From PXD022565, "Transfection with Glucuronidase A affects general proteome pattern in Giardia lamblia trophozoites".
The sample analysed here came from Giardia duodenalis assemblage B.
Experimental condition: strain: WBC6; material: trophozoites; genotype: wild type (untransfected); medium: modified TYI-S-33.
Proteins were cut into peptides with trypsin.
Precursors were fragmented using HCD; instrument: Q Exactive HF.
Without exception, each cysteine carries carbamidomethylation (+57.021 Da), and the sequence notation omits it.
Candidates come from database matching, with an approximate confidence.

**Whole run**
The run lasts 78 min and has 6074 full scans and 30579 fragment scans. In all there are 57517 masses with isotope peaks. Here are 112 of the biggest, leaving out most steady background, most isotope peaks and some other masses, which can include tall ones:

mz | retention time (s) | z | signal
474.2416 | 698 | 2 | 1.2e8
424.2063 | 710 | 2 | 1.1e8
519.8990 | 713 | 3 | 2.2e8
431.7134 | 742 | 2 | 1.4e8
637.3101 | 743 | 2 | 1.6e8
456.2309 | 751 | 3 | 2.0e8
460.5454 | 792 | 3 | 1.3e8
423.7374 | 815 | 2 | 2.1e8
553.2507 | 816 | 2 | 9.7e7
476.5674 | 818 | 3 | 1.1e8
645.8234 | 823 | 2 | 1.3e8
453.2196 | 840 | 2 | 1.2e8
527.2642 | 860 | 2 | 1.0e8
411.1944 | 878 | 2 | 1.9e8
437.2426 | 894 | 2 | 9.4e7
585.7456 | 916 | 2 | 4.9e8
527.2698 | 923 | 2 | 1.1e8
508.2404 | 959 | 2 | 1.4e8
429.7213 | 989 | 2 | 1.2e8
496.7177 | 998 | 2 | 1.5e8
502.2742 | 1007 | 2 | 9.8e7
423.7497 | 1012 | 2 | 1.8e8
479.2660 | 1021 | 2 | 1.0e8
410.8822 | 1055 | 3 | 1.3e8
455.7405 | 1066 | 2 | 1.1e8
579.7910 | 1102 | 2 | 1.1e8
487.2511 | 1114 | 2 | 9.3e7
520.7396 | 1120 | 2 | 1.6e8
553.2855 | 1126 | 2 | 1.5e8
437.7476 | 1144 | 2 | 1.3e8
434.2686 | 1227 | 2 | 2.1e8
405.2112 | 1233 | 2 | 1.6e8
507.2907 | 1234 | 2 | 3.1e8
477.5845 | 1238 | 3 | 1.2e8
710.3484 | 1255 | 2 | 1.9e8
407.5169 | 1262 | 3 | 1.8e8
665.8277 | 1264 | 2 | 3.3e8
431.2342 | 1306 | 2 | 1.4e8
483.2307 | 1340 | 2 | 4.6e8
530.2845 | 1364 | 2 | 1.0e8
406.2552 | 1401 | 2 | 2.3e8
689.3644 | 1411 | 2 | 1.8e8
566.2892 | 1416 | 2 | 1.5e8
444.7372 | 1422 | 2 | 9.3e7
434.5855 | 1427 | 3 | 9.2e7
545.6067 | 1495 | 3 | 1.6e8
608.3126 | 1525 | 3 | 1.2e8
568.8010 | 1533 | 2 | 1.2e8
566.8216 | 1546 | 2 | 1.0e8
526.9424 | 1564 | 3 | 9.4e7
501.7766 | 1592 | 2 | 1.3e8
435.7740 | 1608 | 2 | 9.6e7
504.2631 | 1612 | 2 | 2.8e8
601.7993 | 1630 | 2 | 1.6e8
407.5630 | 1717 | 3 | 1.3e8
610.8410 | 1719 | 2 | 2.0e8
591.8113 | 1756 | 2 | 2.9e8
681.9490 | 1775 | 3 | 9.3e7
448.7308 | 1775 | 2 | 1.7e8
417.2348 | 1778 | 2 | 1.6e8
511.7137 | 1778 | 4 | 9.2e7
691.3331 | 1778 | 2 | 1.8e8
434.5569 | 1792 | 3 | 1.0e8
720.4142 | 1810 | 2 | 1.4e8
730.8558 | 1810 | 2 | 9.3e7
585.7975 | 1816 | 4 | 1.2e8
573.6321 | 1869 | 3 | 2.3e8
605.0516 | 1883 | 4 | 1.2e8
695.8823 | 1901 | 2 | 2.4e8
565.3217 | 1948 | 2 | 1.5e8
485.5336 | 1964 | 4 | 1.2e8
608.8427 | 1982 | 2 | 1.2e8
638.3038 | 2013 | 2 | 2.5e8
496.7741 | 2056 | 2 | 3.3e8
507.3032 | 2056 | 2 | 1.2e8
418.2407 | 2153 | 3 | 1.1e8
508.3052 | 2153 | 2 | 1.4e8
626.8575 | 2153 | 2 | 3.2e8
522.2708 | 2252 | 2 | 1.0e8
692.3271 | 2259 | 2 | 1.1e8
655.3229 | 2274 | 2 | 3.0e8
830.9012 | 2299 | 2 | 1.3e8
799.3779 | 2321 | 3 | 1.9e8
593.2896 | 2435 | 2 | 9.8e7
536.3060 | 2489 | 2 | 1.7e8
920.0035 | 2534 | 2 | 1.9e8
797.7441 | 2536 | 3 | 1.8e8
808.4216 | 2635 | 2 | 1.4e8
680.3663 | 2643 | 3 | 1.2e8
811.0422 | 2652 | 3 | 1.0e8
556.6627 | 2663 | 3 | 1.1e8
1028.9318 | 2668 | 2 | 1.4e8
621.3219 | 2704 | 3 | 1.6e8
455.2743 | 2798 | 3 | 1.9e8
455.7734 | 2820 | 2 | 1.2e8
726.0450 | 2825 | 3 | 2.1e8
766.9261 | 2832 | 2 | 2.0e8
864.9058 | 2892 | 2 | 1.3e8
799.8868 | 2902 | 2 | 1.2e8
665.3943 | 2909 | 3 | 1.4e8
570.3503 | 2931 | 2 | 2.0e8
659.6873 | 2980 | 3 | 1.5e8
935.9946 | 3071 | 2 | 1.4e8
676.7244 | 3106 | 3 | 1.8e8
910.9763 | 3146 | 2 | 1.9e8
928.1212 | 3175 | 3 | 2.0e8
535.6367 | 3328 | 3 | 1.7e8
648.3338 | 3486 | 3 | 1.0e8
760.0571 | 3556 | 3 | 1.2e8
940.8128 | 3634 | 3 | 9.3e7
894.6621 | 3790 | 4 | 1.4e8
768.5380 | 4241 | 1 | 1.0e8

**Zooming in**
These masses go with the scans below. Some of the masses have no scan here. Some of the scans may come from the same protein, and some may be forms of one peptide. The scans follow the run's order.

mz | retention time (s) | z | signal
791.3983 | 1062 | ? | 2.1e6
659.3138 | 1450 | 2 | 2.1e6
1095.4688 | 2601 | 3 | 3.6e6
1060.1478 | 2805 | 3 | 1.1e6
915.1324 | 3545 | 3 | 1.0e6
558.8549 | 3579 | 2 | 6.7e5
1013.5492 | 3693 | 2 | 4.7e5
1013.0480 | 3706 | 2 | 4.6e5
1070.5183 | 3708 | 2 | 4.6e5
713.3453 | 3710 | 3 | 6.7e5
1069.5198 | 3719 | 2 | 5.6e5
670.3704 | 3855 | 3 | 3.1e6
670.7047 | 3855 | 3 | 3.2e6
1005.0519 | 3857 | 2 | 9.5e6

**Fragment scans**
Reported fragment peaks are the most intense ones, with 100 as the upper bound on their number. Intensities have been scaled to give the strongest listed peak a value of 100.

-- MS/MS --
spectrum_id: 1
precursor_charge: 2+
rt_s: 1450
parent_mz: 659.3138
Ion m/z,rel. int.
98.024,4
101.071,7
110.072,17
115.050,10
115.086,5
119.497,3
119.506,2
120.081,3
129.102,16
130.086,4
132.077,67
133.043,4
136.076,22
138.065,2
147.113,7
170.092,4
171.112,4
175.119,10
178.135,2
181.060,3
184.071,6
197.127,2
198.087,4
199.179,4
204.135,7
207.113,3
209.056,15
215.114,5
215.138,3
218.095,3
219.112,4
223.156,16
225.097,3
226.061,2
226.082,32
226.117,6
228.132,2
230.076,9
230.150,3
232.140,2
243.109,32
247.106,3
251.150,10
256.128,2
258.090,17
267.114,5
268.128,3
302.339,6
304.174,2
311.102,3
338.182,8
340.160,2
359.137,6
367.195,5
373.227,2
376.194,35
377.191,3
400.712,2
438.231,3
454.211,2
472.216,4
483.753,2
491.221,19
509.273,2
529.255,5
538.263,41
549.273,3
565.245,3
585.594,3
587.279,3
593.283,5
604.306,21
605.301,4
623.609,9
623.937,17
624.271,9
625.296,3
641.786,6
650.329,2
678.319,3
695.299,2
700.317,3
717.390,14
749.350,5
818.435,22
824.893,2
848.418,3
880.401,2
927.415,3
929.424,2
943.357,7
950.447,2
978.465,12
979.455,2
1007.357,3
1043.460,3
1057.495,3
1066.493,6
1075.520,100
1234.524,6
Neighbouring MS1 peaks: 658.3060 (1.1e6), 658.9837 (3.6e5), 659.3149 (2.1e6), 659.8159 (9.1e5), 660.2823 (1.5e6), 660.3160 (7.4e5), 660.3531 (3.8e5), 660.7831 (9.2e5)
Putative peptide: NQPCTLIDGSGR, near certain
Marked peaks: y1 +R (175.119), y2 +G (232.140), y4 +GS (376.194), y5 +D (491.221), y6 +I (604.306), y7 +L (717.390), y8 +T (818.435), y9 +C (978.465), y10 +P (1075.520), y10 2+ (538.263), b2 +NQ (243.109), b3 +P (340.160), y6-NH3 (587.279), y8-H2O 2+ (400.712), y10-H2O 2+ (529.255), y11-H2O 2+ (593.283), b2-H2O (225.097), b2-NH3 (226.082), a2 (215.114), internal-TL-H2O (197.127), internal-TL (215.138), internal-QP (226.117), internal-PC (258.090), internal-PCT (359.137), imm. Q (101.071), imm. C(cam) (133.043)

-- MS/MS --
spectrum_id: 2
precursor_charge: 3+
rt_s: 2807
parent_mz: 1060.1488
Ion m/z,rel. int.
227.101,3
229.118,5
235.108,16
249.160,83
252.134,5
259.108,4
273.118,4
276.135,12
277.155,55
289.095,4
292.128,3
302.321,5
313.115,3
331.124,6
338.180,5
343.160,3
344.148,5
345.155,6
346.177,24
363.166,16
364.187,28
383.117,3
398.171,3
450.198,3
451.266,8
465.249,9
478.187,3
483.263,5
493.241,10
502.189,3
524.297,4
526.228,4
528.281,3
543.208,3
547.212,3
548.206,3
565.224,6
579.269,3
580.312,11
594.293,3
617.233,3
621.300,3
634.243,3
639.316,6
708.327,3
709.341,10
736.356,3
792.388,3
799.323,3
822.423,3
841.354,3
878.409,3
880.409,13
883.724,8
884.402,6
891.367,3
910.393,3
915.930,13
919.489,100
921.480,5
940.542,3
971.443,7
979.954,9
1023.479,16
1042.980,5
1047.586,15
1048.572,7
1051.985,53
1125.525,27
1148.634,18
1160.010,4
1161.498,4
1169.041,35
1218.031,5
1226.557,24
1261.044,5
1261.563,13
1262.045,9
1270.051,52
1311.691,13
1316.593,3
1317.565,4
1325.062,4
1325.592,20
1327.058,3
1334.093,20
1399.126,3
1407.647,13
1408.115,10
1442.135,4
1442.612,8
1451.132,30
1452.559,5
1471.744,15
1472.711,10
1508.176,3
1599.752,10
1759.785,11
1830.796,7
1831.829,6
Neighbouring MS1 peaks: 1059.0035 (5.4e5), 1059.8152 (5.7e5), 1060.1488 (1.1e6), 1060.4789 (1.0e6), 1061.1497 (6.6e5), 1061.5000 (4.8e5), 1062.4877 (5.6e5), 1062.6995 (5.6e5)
Putative peptide: YLSFQSDSFGSQACQCYTKPIEELYR as its M+1 isotope, near certain
Marked peaks: y2 +YR (338.180), y3 +L (451.266), y4 +E (580.312), y5 +E (709.341), y6 +I (822.423), y7 +P (919.489), y8 +K (1047.586), y8 2+ (524.297), y9 +T (1148.634), y10 +Y (1311.691), y11 +C (1471.744), y11 2+ (736.356), y12 +Q (1599.752), y13 +C (1759.785), y13 2+ (880.409), y14 2+ +A (915.930), y15 2+ +Q (979.954), y16 2+ +S (1023.479), y17 2+ +G (1051.985), y18 2+ +F (1125.525), y19 2+ +S (1169.041), y20 2+ +D (1226.557), y21 2+ +S (1270.051), y22 2+ +Q (1334.093), y23 2+ +F (1407.647), y24 2+ +S (1451.132), b2 +YL (277.155), b3 +S (364.187), b5 +FQ (639.316), y15-NH3 2+ (971.443), y17-H2O 2+ (1042.980), y19-H2O 2+ (1160.010), y20-NH3 2+ (1218.031), y21-H2O 2+ (1261.044), y21-NH3 2+ (1261.563), y22-NH3 2+ (1325.592), y23-NH3 2+ (1399.126), y24-H2O 2+ (1442.135), y24-NH3 2+ (1442.612), b3-H2O (346.177), b4-H2O (493.241), b5-H2O (621.300), b6-H2O (708.327), b8-H2O (910.393), a2 (249.160), internal-SF (235.108), internal-GSQ (273.118), internal-FQ (276.135), internal-CQ (289.095), internal-SFG (292.128), internal-QSD-H2O (313.115), internal-QSD (331.124), internal-SFQ-H2O (345.155), internal-SFQ (363.166), internal-SFQS (450.198)

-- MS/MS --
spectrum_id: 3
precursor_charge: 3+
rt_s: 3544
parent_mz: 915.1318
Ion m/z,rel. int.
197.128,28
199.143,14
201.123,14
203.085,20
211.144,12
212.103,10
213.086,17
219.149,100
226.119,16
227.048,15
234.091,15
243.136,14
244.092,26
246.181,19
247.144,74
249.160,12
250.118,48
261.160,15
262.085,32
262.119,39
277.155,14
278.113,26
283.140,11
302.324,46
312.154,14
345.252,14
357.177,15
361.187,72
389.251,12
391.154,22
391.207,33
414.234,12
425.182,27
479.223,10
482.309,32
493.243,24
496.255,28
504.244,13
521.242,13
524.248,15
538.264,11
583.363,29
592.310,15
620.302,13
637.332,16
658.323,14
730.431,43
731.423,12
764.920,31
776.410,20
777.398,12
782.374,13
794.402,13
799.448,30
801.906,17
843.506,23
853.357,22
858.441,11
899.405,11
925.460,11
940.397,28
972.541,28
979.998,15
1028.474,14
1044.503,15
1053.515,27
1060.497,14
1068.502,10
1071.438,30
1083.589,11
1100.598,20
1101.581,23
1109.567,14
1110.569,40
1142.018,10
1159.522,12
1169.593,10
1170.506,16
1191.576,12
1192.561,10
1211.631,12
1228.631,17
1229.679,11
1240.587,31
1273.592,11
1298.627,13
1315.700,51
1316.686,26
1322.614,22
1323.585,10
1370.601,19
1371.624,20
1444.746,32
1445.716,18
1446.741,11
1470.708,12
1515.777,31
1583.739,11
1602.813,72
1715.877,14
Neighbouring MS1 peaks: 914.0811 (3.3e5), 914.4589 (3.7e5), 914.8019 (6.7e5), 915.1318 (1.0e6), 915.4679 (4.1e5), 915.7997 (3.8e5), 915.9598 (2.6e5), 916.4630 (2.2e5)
Putative peptide: VFNYLFDQLSAESQQEIFTHVVK as its M+1 isotope, near certain
Marked peaks: y2 +VK (246.181), y3 +V (345.252), y4 +H (482.309), y5 +T (583.363), y6 +F (730.431), y7 +I (843.506), y8 +E (972.541), y9 +Q (1100.598), y11 +SQ (1315.700), y12 +E (1444.746), y13 +A (1515.777), y14 +S (1602.813), y14 2+ (801.906), y15 +L (1715.877), y15 2+ (858.441), y17 2+ +DQ (979.998), y18 2+ +F (1053.515), b2 +VF (247.144), b3 +N (361.187), b4 +Y (524.248), b5 +L (637.332), b11 (1298.627), y9-NH3 (1083.589), y10-NH3 (1211.631), y18-H2O 2+ (1044.503), b5-NH3 (620.302), b21-NH3 2+ (1240.587), a2 (219.149), a4 (496.255), internal-DQL (357.177), internal-FNY (425.182), internal-LFDQ (504.244), internal-FNYL (538.264)

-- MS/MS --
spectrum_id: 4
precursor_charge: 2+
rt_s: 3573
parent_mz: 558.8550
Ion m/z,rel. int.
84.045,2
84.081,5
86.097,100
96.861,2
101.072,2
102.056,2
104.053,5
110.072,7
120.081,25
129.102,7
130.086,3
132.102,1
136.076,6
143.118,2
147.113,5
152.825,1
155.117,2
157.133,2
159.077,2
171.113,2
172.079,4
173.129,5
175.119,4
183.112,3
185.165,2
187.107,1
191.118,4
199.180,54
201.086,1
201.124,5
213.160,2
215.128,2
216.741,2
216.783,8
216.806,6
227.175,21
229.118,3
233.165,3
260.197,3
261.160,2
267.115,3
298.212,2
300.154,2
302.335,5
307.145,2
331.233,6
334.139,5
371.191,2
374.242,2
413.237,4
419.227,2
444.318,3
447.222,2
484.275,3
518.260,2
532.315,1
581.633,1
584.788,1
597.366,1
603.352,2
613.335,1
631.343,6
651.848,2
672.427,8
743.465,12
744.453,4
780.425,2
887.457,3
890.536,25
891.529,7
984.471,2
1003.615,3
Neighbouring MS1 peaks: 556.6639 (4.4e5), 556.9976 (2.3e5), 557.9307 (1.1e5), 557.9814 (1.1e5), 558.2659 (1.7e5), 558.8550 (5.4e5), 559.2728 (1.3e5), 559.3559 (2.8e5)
Putative peptide: LLFADLLALK, near certain
Marked peaks: y1 +K (147.113), y2 +L (260.197), y3 +A (331.233), y4 +L (444.318), y6 +DL (672.427), y7 +A (743.465), y8 +F (890.536), y9 +L (1003.615), b2 +LL (227.175), b3 +F (374.242), y1-H2O (129.102), y1-NH3 (130.086), a2 (199.180), internal-DL-CO (201.124), internal-DL (229.118), internal-LF-CO (233.165), internal-LF (261.160), internal-LLA (298.212), internal-ADL (300.154), internal-FAD (334.139), internal-ADLL (413.237), internal-LFAD (447.222), imm. K-NH3 (84.081), imm. L/I (86.097), imm. F (120.081)

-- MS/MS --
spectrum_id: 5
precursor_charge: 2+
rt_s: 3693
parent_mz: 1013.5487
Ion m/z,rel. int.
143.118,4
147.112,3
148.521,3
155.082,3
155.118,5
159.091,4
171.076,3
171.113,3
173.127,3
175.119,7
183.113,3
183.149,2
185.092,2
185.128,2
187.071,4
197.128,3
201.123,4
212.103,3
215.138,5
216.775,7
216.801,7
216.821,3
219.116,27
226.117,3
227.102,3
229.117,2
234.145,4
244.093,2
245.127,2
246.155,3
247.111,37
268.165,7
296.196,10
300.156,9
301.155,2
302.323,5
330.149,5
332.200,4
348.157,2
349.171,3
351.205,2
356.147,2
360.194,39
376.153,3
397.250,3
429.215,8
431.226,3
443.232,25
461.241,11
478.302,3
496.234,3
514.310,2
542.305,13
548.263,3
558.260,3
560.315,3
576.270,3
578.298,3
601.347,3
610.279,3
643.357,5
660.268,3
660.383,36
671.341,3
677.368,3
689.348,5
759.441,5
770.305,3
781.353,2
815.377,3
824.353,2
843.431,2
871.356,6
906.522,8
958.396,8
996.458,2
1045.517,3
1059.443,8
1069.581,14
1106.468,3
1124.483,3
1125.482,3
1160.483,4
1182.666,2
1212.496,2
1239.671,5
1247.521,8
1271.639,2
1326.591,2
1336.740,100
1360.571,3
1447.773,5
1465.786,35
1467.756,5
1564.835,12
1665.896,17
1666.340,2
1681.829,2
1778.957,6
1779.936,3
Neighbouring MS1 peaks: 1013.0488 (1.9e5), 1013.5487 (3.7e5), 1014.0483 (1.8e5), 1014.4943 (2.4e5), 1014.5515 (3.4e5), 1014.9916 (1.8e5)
Putative peptide: M(+15.99)VITVEPGLYFVPGFLAR as its M+1 isotope, near certain
Marked peaks: y1 +R (175.119), y2 +A (246.155), y6 (660.383), y7 +V (759.441), y8 +F (906.522), y9 +Y (1069.581), y10 +L (1182.666), y11 +G (1239.671), y12 +P (1336.740), y13 +E (1465.786), y14 +V (1564.835), y15 +T (1665.896), y16 +I (1778.957), b2 +M(+15.99)V (247.111), b3 +I (360.194), b4 +T (461.241), b5 +V (560.315), b6 +E (689.348), b8 +PG (843.431), b16 (1779.936), y6-NH3 (643.357), y13-H2O (1447.773), b2-CH4SO (183.113), b3-CH4SO (296.196), b4-H2O (443.232), b5-H2O (542.305), b6-H2O (671.341), a2 (219.116), a3 (332.200), internal-GL-CO (143.118), internal-PG (155.082), internal-GL (171.113), internal-TV-CO (173.127), internal-LA (185.128), internal-VP (197.128), internal-TV (201.123), internal-IT (215.138), internal-EP (227.102), internal-VE (229.117), internal-PGL (268.165), internal-PGLY (431.226), internal-PGLYF (578.298), internal-PGLYFV (677.368)

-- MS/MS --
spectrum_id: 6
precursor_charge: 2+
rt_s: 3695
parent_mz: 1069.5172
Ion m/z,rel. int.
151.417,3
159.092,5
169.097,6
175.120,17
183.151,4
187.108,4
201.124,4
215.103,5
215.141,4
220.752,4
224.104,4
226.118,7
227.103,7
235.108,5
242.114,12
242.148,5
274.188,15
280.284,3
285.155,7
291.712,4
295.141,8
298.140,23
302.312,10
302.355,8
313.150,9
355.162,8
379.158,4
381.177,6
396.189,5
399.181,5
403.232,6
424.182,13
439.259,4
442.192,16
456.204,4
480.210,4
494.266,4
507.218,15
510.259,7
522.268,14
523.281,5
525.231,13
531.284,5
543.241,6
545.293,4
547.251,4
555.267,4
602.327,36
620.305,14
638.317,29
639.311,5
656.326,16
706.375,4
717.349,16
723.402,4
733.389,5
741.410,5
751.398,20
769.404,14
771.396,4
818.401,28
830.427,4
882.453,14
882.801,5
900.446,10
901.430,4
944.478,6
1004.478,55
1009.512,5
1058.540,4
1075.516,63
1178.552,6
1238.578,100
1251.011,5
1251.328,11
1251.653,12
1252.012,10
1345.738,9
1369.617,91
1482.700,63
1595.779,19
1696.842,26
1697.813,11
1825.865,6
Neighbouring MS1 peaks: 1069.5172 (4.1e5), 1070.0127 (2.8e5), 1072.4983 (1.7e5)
Putative peptide: SGPAETLLMYAWTDAQEVR, near certain
Marked peaks: y1 +R (175.120), y2 +V (274.188), y3 +E (403.232), y4 +Q (531.284), y5 +A (602.327), y6 +D (717.349), y7 +T (818.401), y8 +W (1004.478), y9 +A (1075.516), y10 +Y (1238.578), y11 +M (1369.617), y12 +L (1482.700), y13 +L (1595.779), y14 +T (1696.842), y15 +E (1825.865), b3 +SGP (242.114), b4 +A (313.150), b5 +E (442.192), b6 +T (543.241), b7 +L (656.326), b8 +L (769.404), b9 +M (900.446), b3-H2O (224.104), b4-H2O (295.141), b5-H2O (424.182), b6-H2O (525.231), b7-H2O (638.317), b8-H2O (751.398), b9-H2O (882.453), a4 (285.155), a8 (741.410), internal-PA (169.097), internal-GPA (226.118), internal-YA (235.108), internal-PAE (298.140), internal-GPAE (355.162), imm. W (159.092)

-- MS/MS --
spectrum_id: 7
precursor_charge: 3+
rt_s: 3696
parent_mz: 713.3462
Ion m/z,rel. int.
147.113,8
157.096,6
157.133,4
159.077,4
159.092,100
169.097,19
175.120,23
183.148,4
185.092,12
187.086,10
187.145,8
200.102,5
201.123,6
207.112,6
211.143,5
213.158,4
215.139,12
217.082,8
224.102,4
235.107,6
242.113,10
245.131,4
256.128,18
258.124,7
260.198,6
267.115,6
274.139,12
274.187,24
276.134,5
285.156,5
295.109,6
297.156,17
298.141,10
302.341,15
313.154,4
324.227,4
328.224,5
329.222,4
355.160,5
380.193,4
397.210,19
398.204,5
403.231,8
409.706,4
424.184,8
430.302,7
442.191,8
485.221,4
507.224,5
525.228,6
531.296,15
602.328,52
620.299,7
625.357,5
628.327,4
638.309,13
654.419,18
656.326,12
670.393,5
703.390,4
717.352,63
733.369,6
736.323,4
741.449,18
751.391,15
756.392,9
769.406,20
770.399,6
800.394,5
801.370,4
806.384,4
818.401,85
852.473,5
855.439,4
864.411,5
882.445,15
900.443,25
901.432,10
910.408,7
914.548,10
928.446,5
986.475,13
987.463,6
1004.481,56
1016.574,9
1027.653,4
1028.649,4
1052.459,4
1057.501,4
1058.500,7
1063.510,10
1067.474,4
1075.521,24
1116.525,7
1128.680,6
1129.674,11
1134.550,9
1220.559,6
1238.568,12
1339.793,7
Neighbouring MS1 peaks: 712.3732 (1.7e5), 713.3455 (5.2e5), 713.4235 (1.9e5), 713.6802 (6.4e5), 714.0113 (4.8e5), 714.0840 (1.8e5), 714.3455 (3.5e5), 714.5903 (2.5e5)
Same neutral mass as scan 6, in a different charge state and at about the same time. Recurring here: that scan's y3, y4, y5, y6, y7, y8, y9 and y10.
Putative peptide: SGPAETLLMYAWTDAQEVR, near certain
Marked peaks: y1 +R (175.120), y2 +V (274.187), y3 +E (403.231), y4 +Q (531.296), y5 +A (602.328), y6 +D (717.352), y7 +T (818.401), y7 2+ (409.706), y8 +W (1004.481), y9 +A (1075.521), y10 +Y (1238.568), b3 +SGP (242.113), b4 +A (313.154), b5 +E (442.191), b7 +TL (656.326), b8 +L (769.406), b9 +M (900.443), b10 +Y (1063.510), b11 +A (1134.550), y7-H2O (800.394), y7-NH3 (801.370), y8-H2O (986.475), y8-NH3 (987.463), y9-H2O (1057.501), y9-NH3 (1058.500), y10-H2O (1220.559), b3-H2O (224.102), b5-H2O (424.184), b6-H2O (525.228), b7-H2O (638.309), b8-H2O (751.391), b9-H2O (882.445), b11-H2O (1116.525), a4 (285.156), a7 (628.327), internal-PA (169.097), internal-TL-CO (187.145), internal-AQ (200.102), internal-YA-CO (207.112), internal-TL (215.139), internal-TD (217.082), internal-YA (235.107), internal-LM (245.131), internal-AW (258.124), internal-MY-CO (267.115), internal-MY (295.109), internal-PAE (298.141), internal-TLL (328.224), internal-GPAE (355.160), internal-PAETLL (625.357), imm. W (159.092)

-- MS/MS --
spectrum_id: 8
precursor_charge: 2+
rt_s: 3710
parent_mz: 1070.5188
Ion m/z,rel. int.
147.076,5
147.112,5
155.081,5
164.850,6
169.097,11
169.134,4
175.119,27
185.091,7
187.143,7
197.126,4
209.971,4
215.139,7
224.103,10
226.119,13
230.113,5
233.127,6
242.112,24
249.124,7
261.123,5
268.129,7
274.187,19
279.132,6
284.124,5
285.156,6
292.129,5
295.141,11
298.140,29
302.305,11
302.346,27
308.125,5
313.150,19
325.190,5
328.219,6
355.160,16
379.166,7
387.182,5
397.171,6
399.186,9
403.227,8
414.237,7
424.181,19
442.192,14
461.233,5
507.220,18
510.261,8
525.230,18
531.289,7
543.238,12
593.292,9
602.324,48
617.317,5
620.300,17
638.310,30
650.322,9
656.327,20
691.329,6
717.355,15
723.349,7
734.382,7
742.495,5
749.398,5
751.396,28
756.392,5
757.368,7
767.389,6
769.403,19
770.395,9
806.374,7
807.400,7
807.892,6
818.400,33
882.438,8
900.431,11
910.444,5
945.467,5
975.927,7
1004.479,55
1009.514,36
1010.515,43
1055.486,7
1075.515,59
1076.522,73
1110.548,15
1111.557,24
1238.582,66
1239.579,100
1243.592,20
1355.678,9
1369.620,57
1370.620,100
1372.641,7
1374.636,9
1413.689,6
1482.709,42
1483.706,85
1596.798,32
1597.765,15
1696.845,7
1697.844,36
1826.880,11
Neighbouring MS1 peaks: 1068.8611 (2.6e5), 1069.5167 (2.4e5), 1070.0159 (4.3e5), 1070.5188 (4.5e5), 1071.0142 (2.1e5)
Putative peptide: SGPAETLLMYAWTDAQEVR as its M+2 isotope, near certain
Marked peaks: y1 +R (175.119), y2 +V (274.187), y3 +E (403.227), y4 +Q (531.289), y5 +A (602.324), y6 +D (717.355), y7 +T (818.400), y8 +W (1004.479), y9 +A (1075.515), y10 +Y (1238.582), y11 +M (1369.620), y12 +L (1482.709), y14 +TL (1696.845), b3 +SGP (242.112), b4 +A (313.150), b5 +E (442.192), b6 +T (543.238), b7 +L (656.327), b8 +L (769.403), b3-H2O (224.103), b4-H2O (295.141), b5-H2O (424.181), b6-H2O (525.230), b7-H2O (638.310), b8-H2O (751.396), b9-H2O (882.438), a4 (285.156), internal-GPA (226.119), internal-PAE (298.140), internal-GPAE (355.160), internal-PAET (399.186), y9 M+1 (1076.522), y10 M+1 (1239.579), y11 M+1 (1370.620), y12 M+1 (1483.706), y14 M+1 (1697.844)

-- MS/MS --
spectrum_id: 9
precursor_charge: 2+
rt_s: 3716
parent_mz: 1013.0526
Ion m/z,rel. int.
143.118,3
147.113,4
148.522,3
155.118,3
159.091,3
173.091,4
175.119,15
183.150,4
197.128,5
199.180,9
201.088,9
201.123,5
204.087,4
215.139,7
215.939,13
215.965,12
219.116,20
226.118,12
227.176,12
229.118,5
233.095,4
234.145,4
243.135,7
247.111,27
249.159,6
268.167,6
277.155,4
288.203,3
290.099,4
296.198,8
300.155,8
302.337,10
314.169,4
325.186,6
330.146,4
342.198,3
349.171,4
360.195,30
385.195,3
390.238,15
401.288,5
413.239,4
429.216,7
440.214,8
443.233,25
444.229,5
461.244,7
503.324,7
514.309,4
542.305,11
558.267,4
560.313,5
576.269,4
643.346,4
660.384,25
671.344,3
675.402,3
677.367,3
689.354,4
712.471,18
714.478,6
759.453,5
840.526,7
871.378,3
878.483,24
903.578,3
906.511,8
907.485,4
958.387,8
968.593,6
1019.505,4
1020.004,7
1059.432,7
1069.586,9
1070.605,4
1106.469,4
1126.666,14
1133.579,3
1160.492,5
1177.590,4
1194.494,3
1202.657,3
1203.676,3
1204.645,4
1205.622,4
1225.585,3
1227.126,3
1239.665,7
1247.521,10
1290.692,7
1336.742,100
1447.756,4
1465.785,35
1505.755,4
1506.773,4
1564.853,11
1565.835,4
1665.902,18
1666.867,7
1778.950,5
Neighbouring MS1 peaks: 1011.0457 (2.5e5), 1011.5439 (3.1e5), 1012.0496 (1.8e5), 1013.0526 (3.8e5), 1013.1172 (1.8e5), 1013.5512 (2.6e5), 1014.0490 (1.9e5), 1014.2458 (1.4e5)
Putative peptide: M(+15.99)VITVEPGLYFVPGFLAR, near certain
Marked peaks: y1 +R (175.119), y6 (660.384), y7 +V (759.453), y8 +F (906.511), y9 +Y (1069.586), y12 +PGL (1336.742), y13 +E (1465.785), y14 +V (1564.853), y15 +T (1665.902), b2 +M(+15.99)V (247.111), b3 +I (360.195), b4 +T (461.244), b5 +V (560.313), b6 +E (689.354), b15 (1666.867), y13-H2O (1447.756), b3-CH4SO (296.198), b4-H2O (443.233), b5-H2O (542.305), b6-H2O (671.344), a2 (219.116), internal-VP (197.128), internal-TV (201.123), internal-IT (215.139), internal-VE (229.118), internal-LY-CO (249.159), internal-PGL (268.167), internal-LY (277.155), internal-PGLYFV (677.367)

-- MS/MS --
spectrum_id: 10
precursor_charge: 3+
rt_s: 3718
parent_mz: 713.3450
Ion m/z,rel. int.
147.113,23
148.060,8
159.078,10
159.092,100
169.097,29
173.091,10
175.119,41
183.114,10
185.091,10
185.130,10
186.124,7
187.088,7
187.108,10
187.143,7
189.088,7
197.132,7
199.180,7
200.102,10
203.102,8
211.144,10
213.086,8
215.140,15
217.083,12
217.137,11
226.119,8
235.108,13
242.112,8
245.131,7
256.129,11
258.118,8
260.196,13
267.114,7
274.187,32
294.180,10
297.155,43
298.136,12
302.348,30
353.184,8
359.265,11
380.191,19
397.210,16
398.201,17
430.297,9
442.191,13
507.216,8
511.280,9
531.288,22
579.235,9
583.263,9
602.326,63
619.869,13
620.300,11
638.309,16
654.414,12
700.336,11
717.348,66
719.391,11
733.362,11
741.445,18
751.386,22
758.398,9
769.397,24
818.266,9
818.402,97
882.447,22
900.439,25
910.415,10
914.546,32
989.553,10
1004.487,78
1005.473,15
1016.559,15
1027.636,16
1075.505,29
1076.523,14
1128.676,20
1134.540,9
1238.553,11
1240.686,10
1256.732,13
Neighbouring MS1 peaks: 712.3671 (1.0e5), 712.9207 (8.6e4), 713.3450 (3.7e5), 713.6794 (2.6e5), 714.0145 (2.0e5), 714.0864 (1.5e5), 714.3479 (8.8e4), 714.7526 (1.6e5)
The same precursor as scan 7 and at about the same time. Recurring here: that scan's y2, y4, y5, y6, y7, y8, y9 and y10.
Putative peptide: SGPAETLLMYAWTDAQEVR, near certain
Marked peaks: y1 +R (175.119), y2 +V (274.187), y4 +QE (531.288), y5 +A (602.326), y6 +D (717.348), y7 +T (818.402), y8 +W (1004.487), y9 +A (1075.505), y10 +Y (1238.553), b3 +SGP (242.112), b5 +AE (442.191), b8 +TLL (769.397), b9 +M (900.439), b11 +YA (1134.540), y6-NH3 (700.336), b7-H2O (638.309), b8-H2O (751.386), b9-H2O (882.447), internal-PA (169.097), internal-TL-CO (187.143), internal-TD-CO (189.088), internal-AQ (200.102), internal-TL (215.140), internal-TD (217.083), internal-LM-CO (217.137), internal-GPA (226.119), internal-YA (235.108), internal-LM (245.131), internal-PAE (298.136), imm. W (159.092)

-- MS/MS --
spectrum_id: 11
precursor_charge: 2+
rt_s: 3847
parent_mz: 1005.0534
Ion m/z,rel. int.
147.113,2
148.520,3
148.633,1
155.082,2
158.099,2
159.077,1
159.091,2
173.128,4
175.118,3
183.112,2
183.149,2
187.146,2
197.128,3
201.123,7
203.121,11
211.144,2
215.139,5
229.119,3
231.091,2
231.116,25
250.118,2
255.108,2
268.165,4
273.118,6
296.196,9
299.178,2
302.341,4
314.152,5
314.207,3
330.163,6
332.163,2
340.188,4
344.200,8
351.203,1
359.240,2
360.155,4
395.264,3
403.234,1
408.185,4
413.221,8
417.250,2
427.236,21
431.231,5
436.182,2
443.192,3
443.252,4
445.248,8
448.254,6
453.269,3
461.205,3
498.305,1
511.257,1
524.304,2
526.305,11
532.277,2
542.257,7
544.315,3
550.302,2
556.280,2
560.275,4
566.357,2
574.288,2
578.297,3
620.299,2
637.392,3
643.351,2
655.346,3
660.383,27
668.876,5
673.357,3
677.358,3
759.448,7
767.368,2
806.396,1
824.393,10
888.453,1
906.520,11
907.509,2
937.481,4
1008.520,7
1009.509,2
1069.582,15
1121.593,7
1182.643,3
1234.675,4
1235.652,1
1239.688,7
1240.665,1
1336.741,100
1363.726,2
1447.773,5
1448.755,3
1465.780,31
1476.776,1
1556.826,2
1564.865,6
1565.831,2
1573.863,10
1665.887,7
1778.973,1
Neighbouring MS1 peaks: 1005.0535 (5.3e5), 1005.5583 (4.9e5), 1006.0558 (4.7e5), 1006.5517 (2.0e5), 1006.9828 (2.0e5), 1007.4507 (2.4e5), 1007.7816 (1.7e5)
Compared with scan 9, the neutral mass is about 16.00 Da lighter. The peaks in common include that scan's y1, y6, y7, y8, y9, y12, y13 and y15. Shifted by that mass: that scan's b2 to 231.116, b3 to 344.200, b4 to 445.248, b5 to 544.315, b6 to 673.357.
Putative peptide: MVITVEPGLYFVPGFLAR, near certain
Marked peaks: y1 +R (175.118), y3 +LA (359.240), y6 +PGF (660.383), y7 +V (759.448), y8 +F (906.520), y9 +Y (1069.582), y11 +GL (1239.688), y12 +P (1336.741), y12 2+ (668.876), y13 +E (1465.780), y15 +TV (1665.887), y16 +I (1778.973), b2 +MV (231.116), b3 +I (344.200), b4 +T (445.248), b5 +V (544.315), b6 +E (673.357), y6-NH3 (643.351), y13-H2O (1447.773), y13-NH3 (1448.755), b4-H2O (427.236), b5-H2O (526.305), b6-H2O (655.346), a2 (203.121), a4 (417.250), internal-PG (155.082), internal-TV-CO (173.128), internal-TV-H2O (183.112), internal-VP (197.128), internal-TV (201.123), internal-IT (215.139), internal-VE (229.119), internal-PGL (268.165), internal-VIT-H2O (296.196), internal-VIT (314.207), internal-TVE (330.163), internal-PGLY (431.231), internal-ITVE (443.252), internal-PGLYF (578.297)

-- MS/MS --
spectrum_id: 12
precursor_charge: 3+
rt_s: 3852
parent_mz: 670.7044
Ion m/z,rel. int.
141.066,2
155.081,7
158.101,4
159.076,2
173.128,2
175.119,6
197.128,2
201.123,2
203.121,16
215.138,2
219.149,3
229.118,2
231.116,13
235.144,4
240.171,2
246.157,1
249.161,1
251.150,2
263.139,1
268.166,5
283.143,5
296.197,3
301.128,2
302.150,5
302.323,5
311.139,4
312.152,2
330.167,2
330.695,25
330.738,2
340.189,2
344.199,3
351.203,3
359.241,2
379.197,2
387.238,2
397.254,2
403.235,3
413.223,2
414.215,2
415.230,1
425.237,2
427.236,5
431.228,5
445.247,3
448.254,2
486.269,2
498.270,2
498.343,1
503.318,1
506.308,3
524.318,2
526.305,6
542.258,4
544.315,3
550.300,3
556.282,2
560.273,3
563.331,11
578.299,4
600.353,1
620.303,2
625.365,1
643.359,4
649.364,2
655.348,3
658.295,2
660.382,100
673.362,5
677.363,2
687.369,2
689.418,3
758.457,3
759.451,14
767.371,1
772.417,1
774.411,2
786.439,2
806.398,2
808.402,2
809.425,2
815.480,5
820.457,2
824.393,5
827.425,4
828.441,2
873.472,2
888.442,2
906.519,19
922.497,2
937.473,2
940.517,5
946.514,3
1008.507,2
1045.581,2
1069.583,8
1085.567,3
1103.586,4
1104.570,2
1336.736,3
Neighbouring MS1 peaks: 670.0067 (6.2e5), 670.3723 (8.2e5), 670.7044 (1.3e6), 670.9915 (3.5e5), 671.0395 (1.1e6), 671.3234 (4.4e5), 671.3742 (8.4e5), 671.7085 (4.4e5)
Putative peptide: MVITVEPGLYFVPGFLAR as its M+1 isotope, near certain
Marked peaks: y1 +R (175.119), y2 +A (246.157), y3 +L (359.241), y4 +F (506.308), y5 +G (563.331), y6 +P (660.382), y6 2+ (330.695), y7 +V (759.451), y8 +F (906.519), y9 +Y (1069.583), y12 +PGL (1336.736), b2 +MV (231.116), b3 +I (344.199), b4 +T (445.247), b5 +V (544.315), b6 +E (673.362), b8 +PG (827.425), b9 +L (940.517), b10 +Y (1103.586), y6-NH3 (643.359), y14-NH3 2+ (774.411), b4-H2O (427.236), b5-H2O (526.305), b6-H2O (655.348), b8-H2O (809.425), b10-H2O (1085.567), a2 (203.121), internal-PG (155.081), internal-TV-CO (173.128), internal-VP (197.128), internal-TV (201.123), internal-IT (215.138), internal-VE (229.118), internal-PGL (268.166), internal-YF-CO (283.143), internal-PGF (302.150), internal-YF (311.139), internal-TVE (330.167), internal-PGFL (415.230), internal-PGLY (431.228), internal-PGFLA (486.269), internal-PGLYF (578.299), internal-PGLYFV (677.363)

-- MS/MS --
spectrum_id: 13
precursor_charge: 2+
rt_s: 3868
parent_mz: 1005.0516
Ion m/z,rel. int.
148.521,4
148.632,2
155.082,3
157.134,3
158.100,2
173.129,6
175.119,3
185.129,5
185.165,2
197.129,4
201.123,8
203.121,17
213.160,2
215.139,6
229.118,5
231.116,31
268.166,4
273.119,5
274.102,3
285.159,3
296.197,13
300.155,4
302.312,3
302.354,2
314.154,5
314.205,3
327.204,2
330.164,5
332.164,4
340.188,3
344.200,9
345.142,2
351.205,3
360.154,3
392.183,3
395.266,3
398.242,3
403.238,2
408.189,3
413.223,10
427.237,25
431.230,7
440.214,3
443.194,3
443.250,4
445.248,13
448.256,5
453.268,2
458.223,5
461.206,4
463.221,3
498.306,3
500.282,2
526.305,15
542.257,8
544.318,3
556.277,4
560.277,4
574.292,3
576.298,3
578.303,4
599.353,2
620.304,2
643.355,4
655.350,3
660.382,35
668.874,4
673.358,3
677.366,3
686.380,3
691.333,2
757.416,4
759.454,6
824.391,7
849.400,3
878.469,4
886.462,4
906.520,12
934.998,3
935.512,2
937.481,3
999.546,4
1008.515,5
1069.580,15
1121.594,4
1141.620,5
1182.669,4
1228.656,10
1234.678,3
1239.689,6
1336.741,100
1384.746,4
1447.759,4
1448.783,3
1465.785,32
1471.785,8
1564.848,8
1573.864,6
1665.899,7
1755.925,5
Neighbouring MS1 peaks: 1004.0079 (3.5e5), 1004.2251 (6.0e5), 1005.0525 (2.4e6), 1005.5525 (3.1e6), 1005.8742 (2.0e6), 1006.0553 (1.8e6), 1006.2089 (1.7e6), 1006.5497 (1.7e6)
The same precursor as scan 11 and at about the same time. Recurring here: scan 11's y7, y8, y9, y11, y12, y12 2+, y13 and y15.
Putative peptide: MVITVEPGLYFVPGFLAR, near certain
Marked peaks: y1 +R (175.119), y6 (660.382), y7 +V (759.454), y8 +F (906.520), y9 +Y (1069.580), y10 +L (1182.669), y11 +G (1239.689), y12 +P (1336.741), y12 2+ (668.874), y13 +E (1465.785), y14 +V (1564.848), y15 +T (1665.899), b2 +MV (231.116), b3 +I (344.200), b4 +T (445.248), b5 +V (544.318), b6 +E (673.358), y6-NH3 (643.355), b4-H2O (427.237), b5-H2O (526.305), b6-H2O (655.350), a2 (203.121), internal-PG (155.082), internal-LA-CO (157.134), internal-TV-CO (173.129), internal-LA (185.129), internal-VI-CO (185.165), internal-VP (197.129), internal-TV (201.123), internal-VI (213.160), internal-IT (215.139), internal-VE (229.118), internal-PGL (268.166), internal-VIT-H2O (296.197), internal-VIT (314.205), internal-TVE (330.164), internal-PGLY (431.230), internal-ITVE (443.250), internal-PGLYFV (677.366)

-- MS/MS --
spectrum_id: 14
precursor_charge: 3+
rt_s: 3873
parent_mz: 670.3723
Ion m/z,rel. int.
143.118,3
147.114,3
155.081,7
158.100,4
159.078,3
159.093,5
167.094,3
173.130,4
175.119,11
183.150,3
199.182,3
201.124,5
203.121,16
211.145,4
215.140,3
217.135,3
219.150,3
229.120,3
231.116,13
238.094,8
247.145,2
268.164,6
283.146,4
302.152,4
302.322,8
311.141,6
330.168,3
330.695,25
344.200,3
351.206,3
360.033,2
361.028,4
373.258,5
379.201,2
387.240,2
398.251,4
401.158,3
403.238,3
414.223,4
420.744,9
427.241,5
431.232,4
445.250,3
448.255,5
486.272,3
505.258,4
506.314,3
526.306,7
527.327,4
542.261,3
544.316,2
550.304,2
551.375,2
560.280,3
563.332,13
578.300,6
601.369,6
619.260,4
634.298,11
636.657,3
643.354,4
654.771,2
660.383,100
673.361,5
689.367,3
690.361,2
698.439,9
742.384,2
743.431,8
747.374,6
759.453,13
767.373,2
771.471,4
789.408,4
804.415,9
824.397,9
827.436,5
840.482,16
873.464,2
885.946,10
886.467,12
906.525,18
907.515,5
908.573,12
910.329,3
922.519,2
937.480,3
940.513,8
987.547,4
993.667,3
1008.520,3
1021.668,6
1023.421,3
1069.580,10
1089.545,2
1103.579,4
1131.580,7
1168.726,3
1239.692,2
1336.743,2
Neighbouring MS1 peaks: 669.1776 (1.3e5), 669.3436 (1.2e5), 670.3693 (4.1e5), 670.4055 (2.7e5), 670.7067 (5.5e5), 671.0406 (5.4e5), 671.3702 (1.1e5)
Same neutral mass as scan 11, at another charge and at about the same time. Recurring here: scan 11's b6, y1, y6, y7, y8, y9, y11 and y12.
Putative peptide: MVITVEPGLYFVPGFLAR, near certain
Marked peaks: y1 +R (175.119), y4 +FLA (506.314), y5 +G (563.332), y6 +P (660.383), y6 2+ (330.695), y7 +V (759.453), y8 +F (906.525), y9 +Y (1069.580), y11 +GL (1239.692), y12 +P (1336.743), b2 +MV (231.116), b3 +I (344.200), b4 +T (445.250), b5 +V (544.316), b6 +E (673.361), b8 +PG (827.436), b9 +L (940.513), b10 +Y (1103.579), y6-NH3 (643.354), b4-H2O (427.241), b5-H2O (526.306), b9-H2O (922.519), a2 (203.121), internal-PG (155.081), internal-TV-CO (173.130), internal-TV (201.124), internal-IT (215.140), internal-FV-CO (219.150), internal-VE (229.120), internal-FV (247.145), internal-PGL (268.164), internal-YF-CO (283.146), internal-PGF (302.152), internal-YF (311.141), internal-TVE (330.168), internal-PGLY (431.232), internal-PGFLA (486.272), internal-PGLYF (578.300)

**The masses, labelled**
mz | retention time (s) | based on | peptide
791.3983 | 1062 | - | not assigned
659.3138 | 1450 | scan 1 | NQPCTLIDGSGR
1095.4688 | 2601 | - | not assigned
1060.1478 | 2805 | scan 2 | YLSFQSDSFGSQACQCYTKPIEELYR as its M+1 isotope
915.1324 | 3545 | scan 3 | VFNYLFDQLSAESQQEIFTHVVK as its M+1 isotope
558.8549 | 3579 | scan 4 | LLFADLLALK
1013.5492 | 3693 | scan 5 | M(+15.99)VITVEPGLYFVPGFLAR as its M+1 isotope
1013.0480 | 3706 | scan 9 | M(+15.99)VITVEPGLYFVPGFLAR
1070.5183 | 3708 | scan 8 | SGPAETLLMYAWTDAQEVR as its M+2 isotope
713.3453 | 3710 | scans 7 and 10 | SGPAETLLMYAWTDAQEVR
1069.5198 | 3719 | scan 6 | SGPAETLLMYAWTDAQEVR
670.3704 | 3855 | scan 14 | MVITVEPGLYFVPGFLAR
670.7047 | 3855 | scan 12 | MVITVEPGLYFVPGFLAR as its M+1 isotope
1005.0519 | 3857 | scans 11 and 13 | MVITVEPGLYFVPGFLAR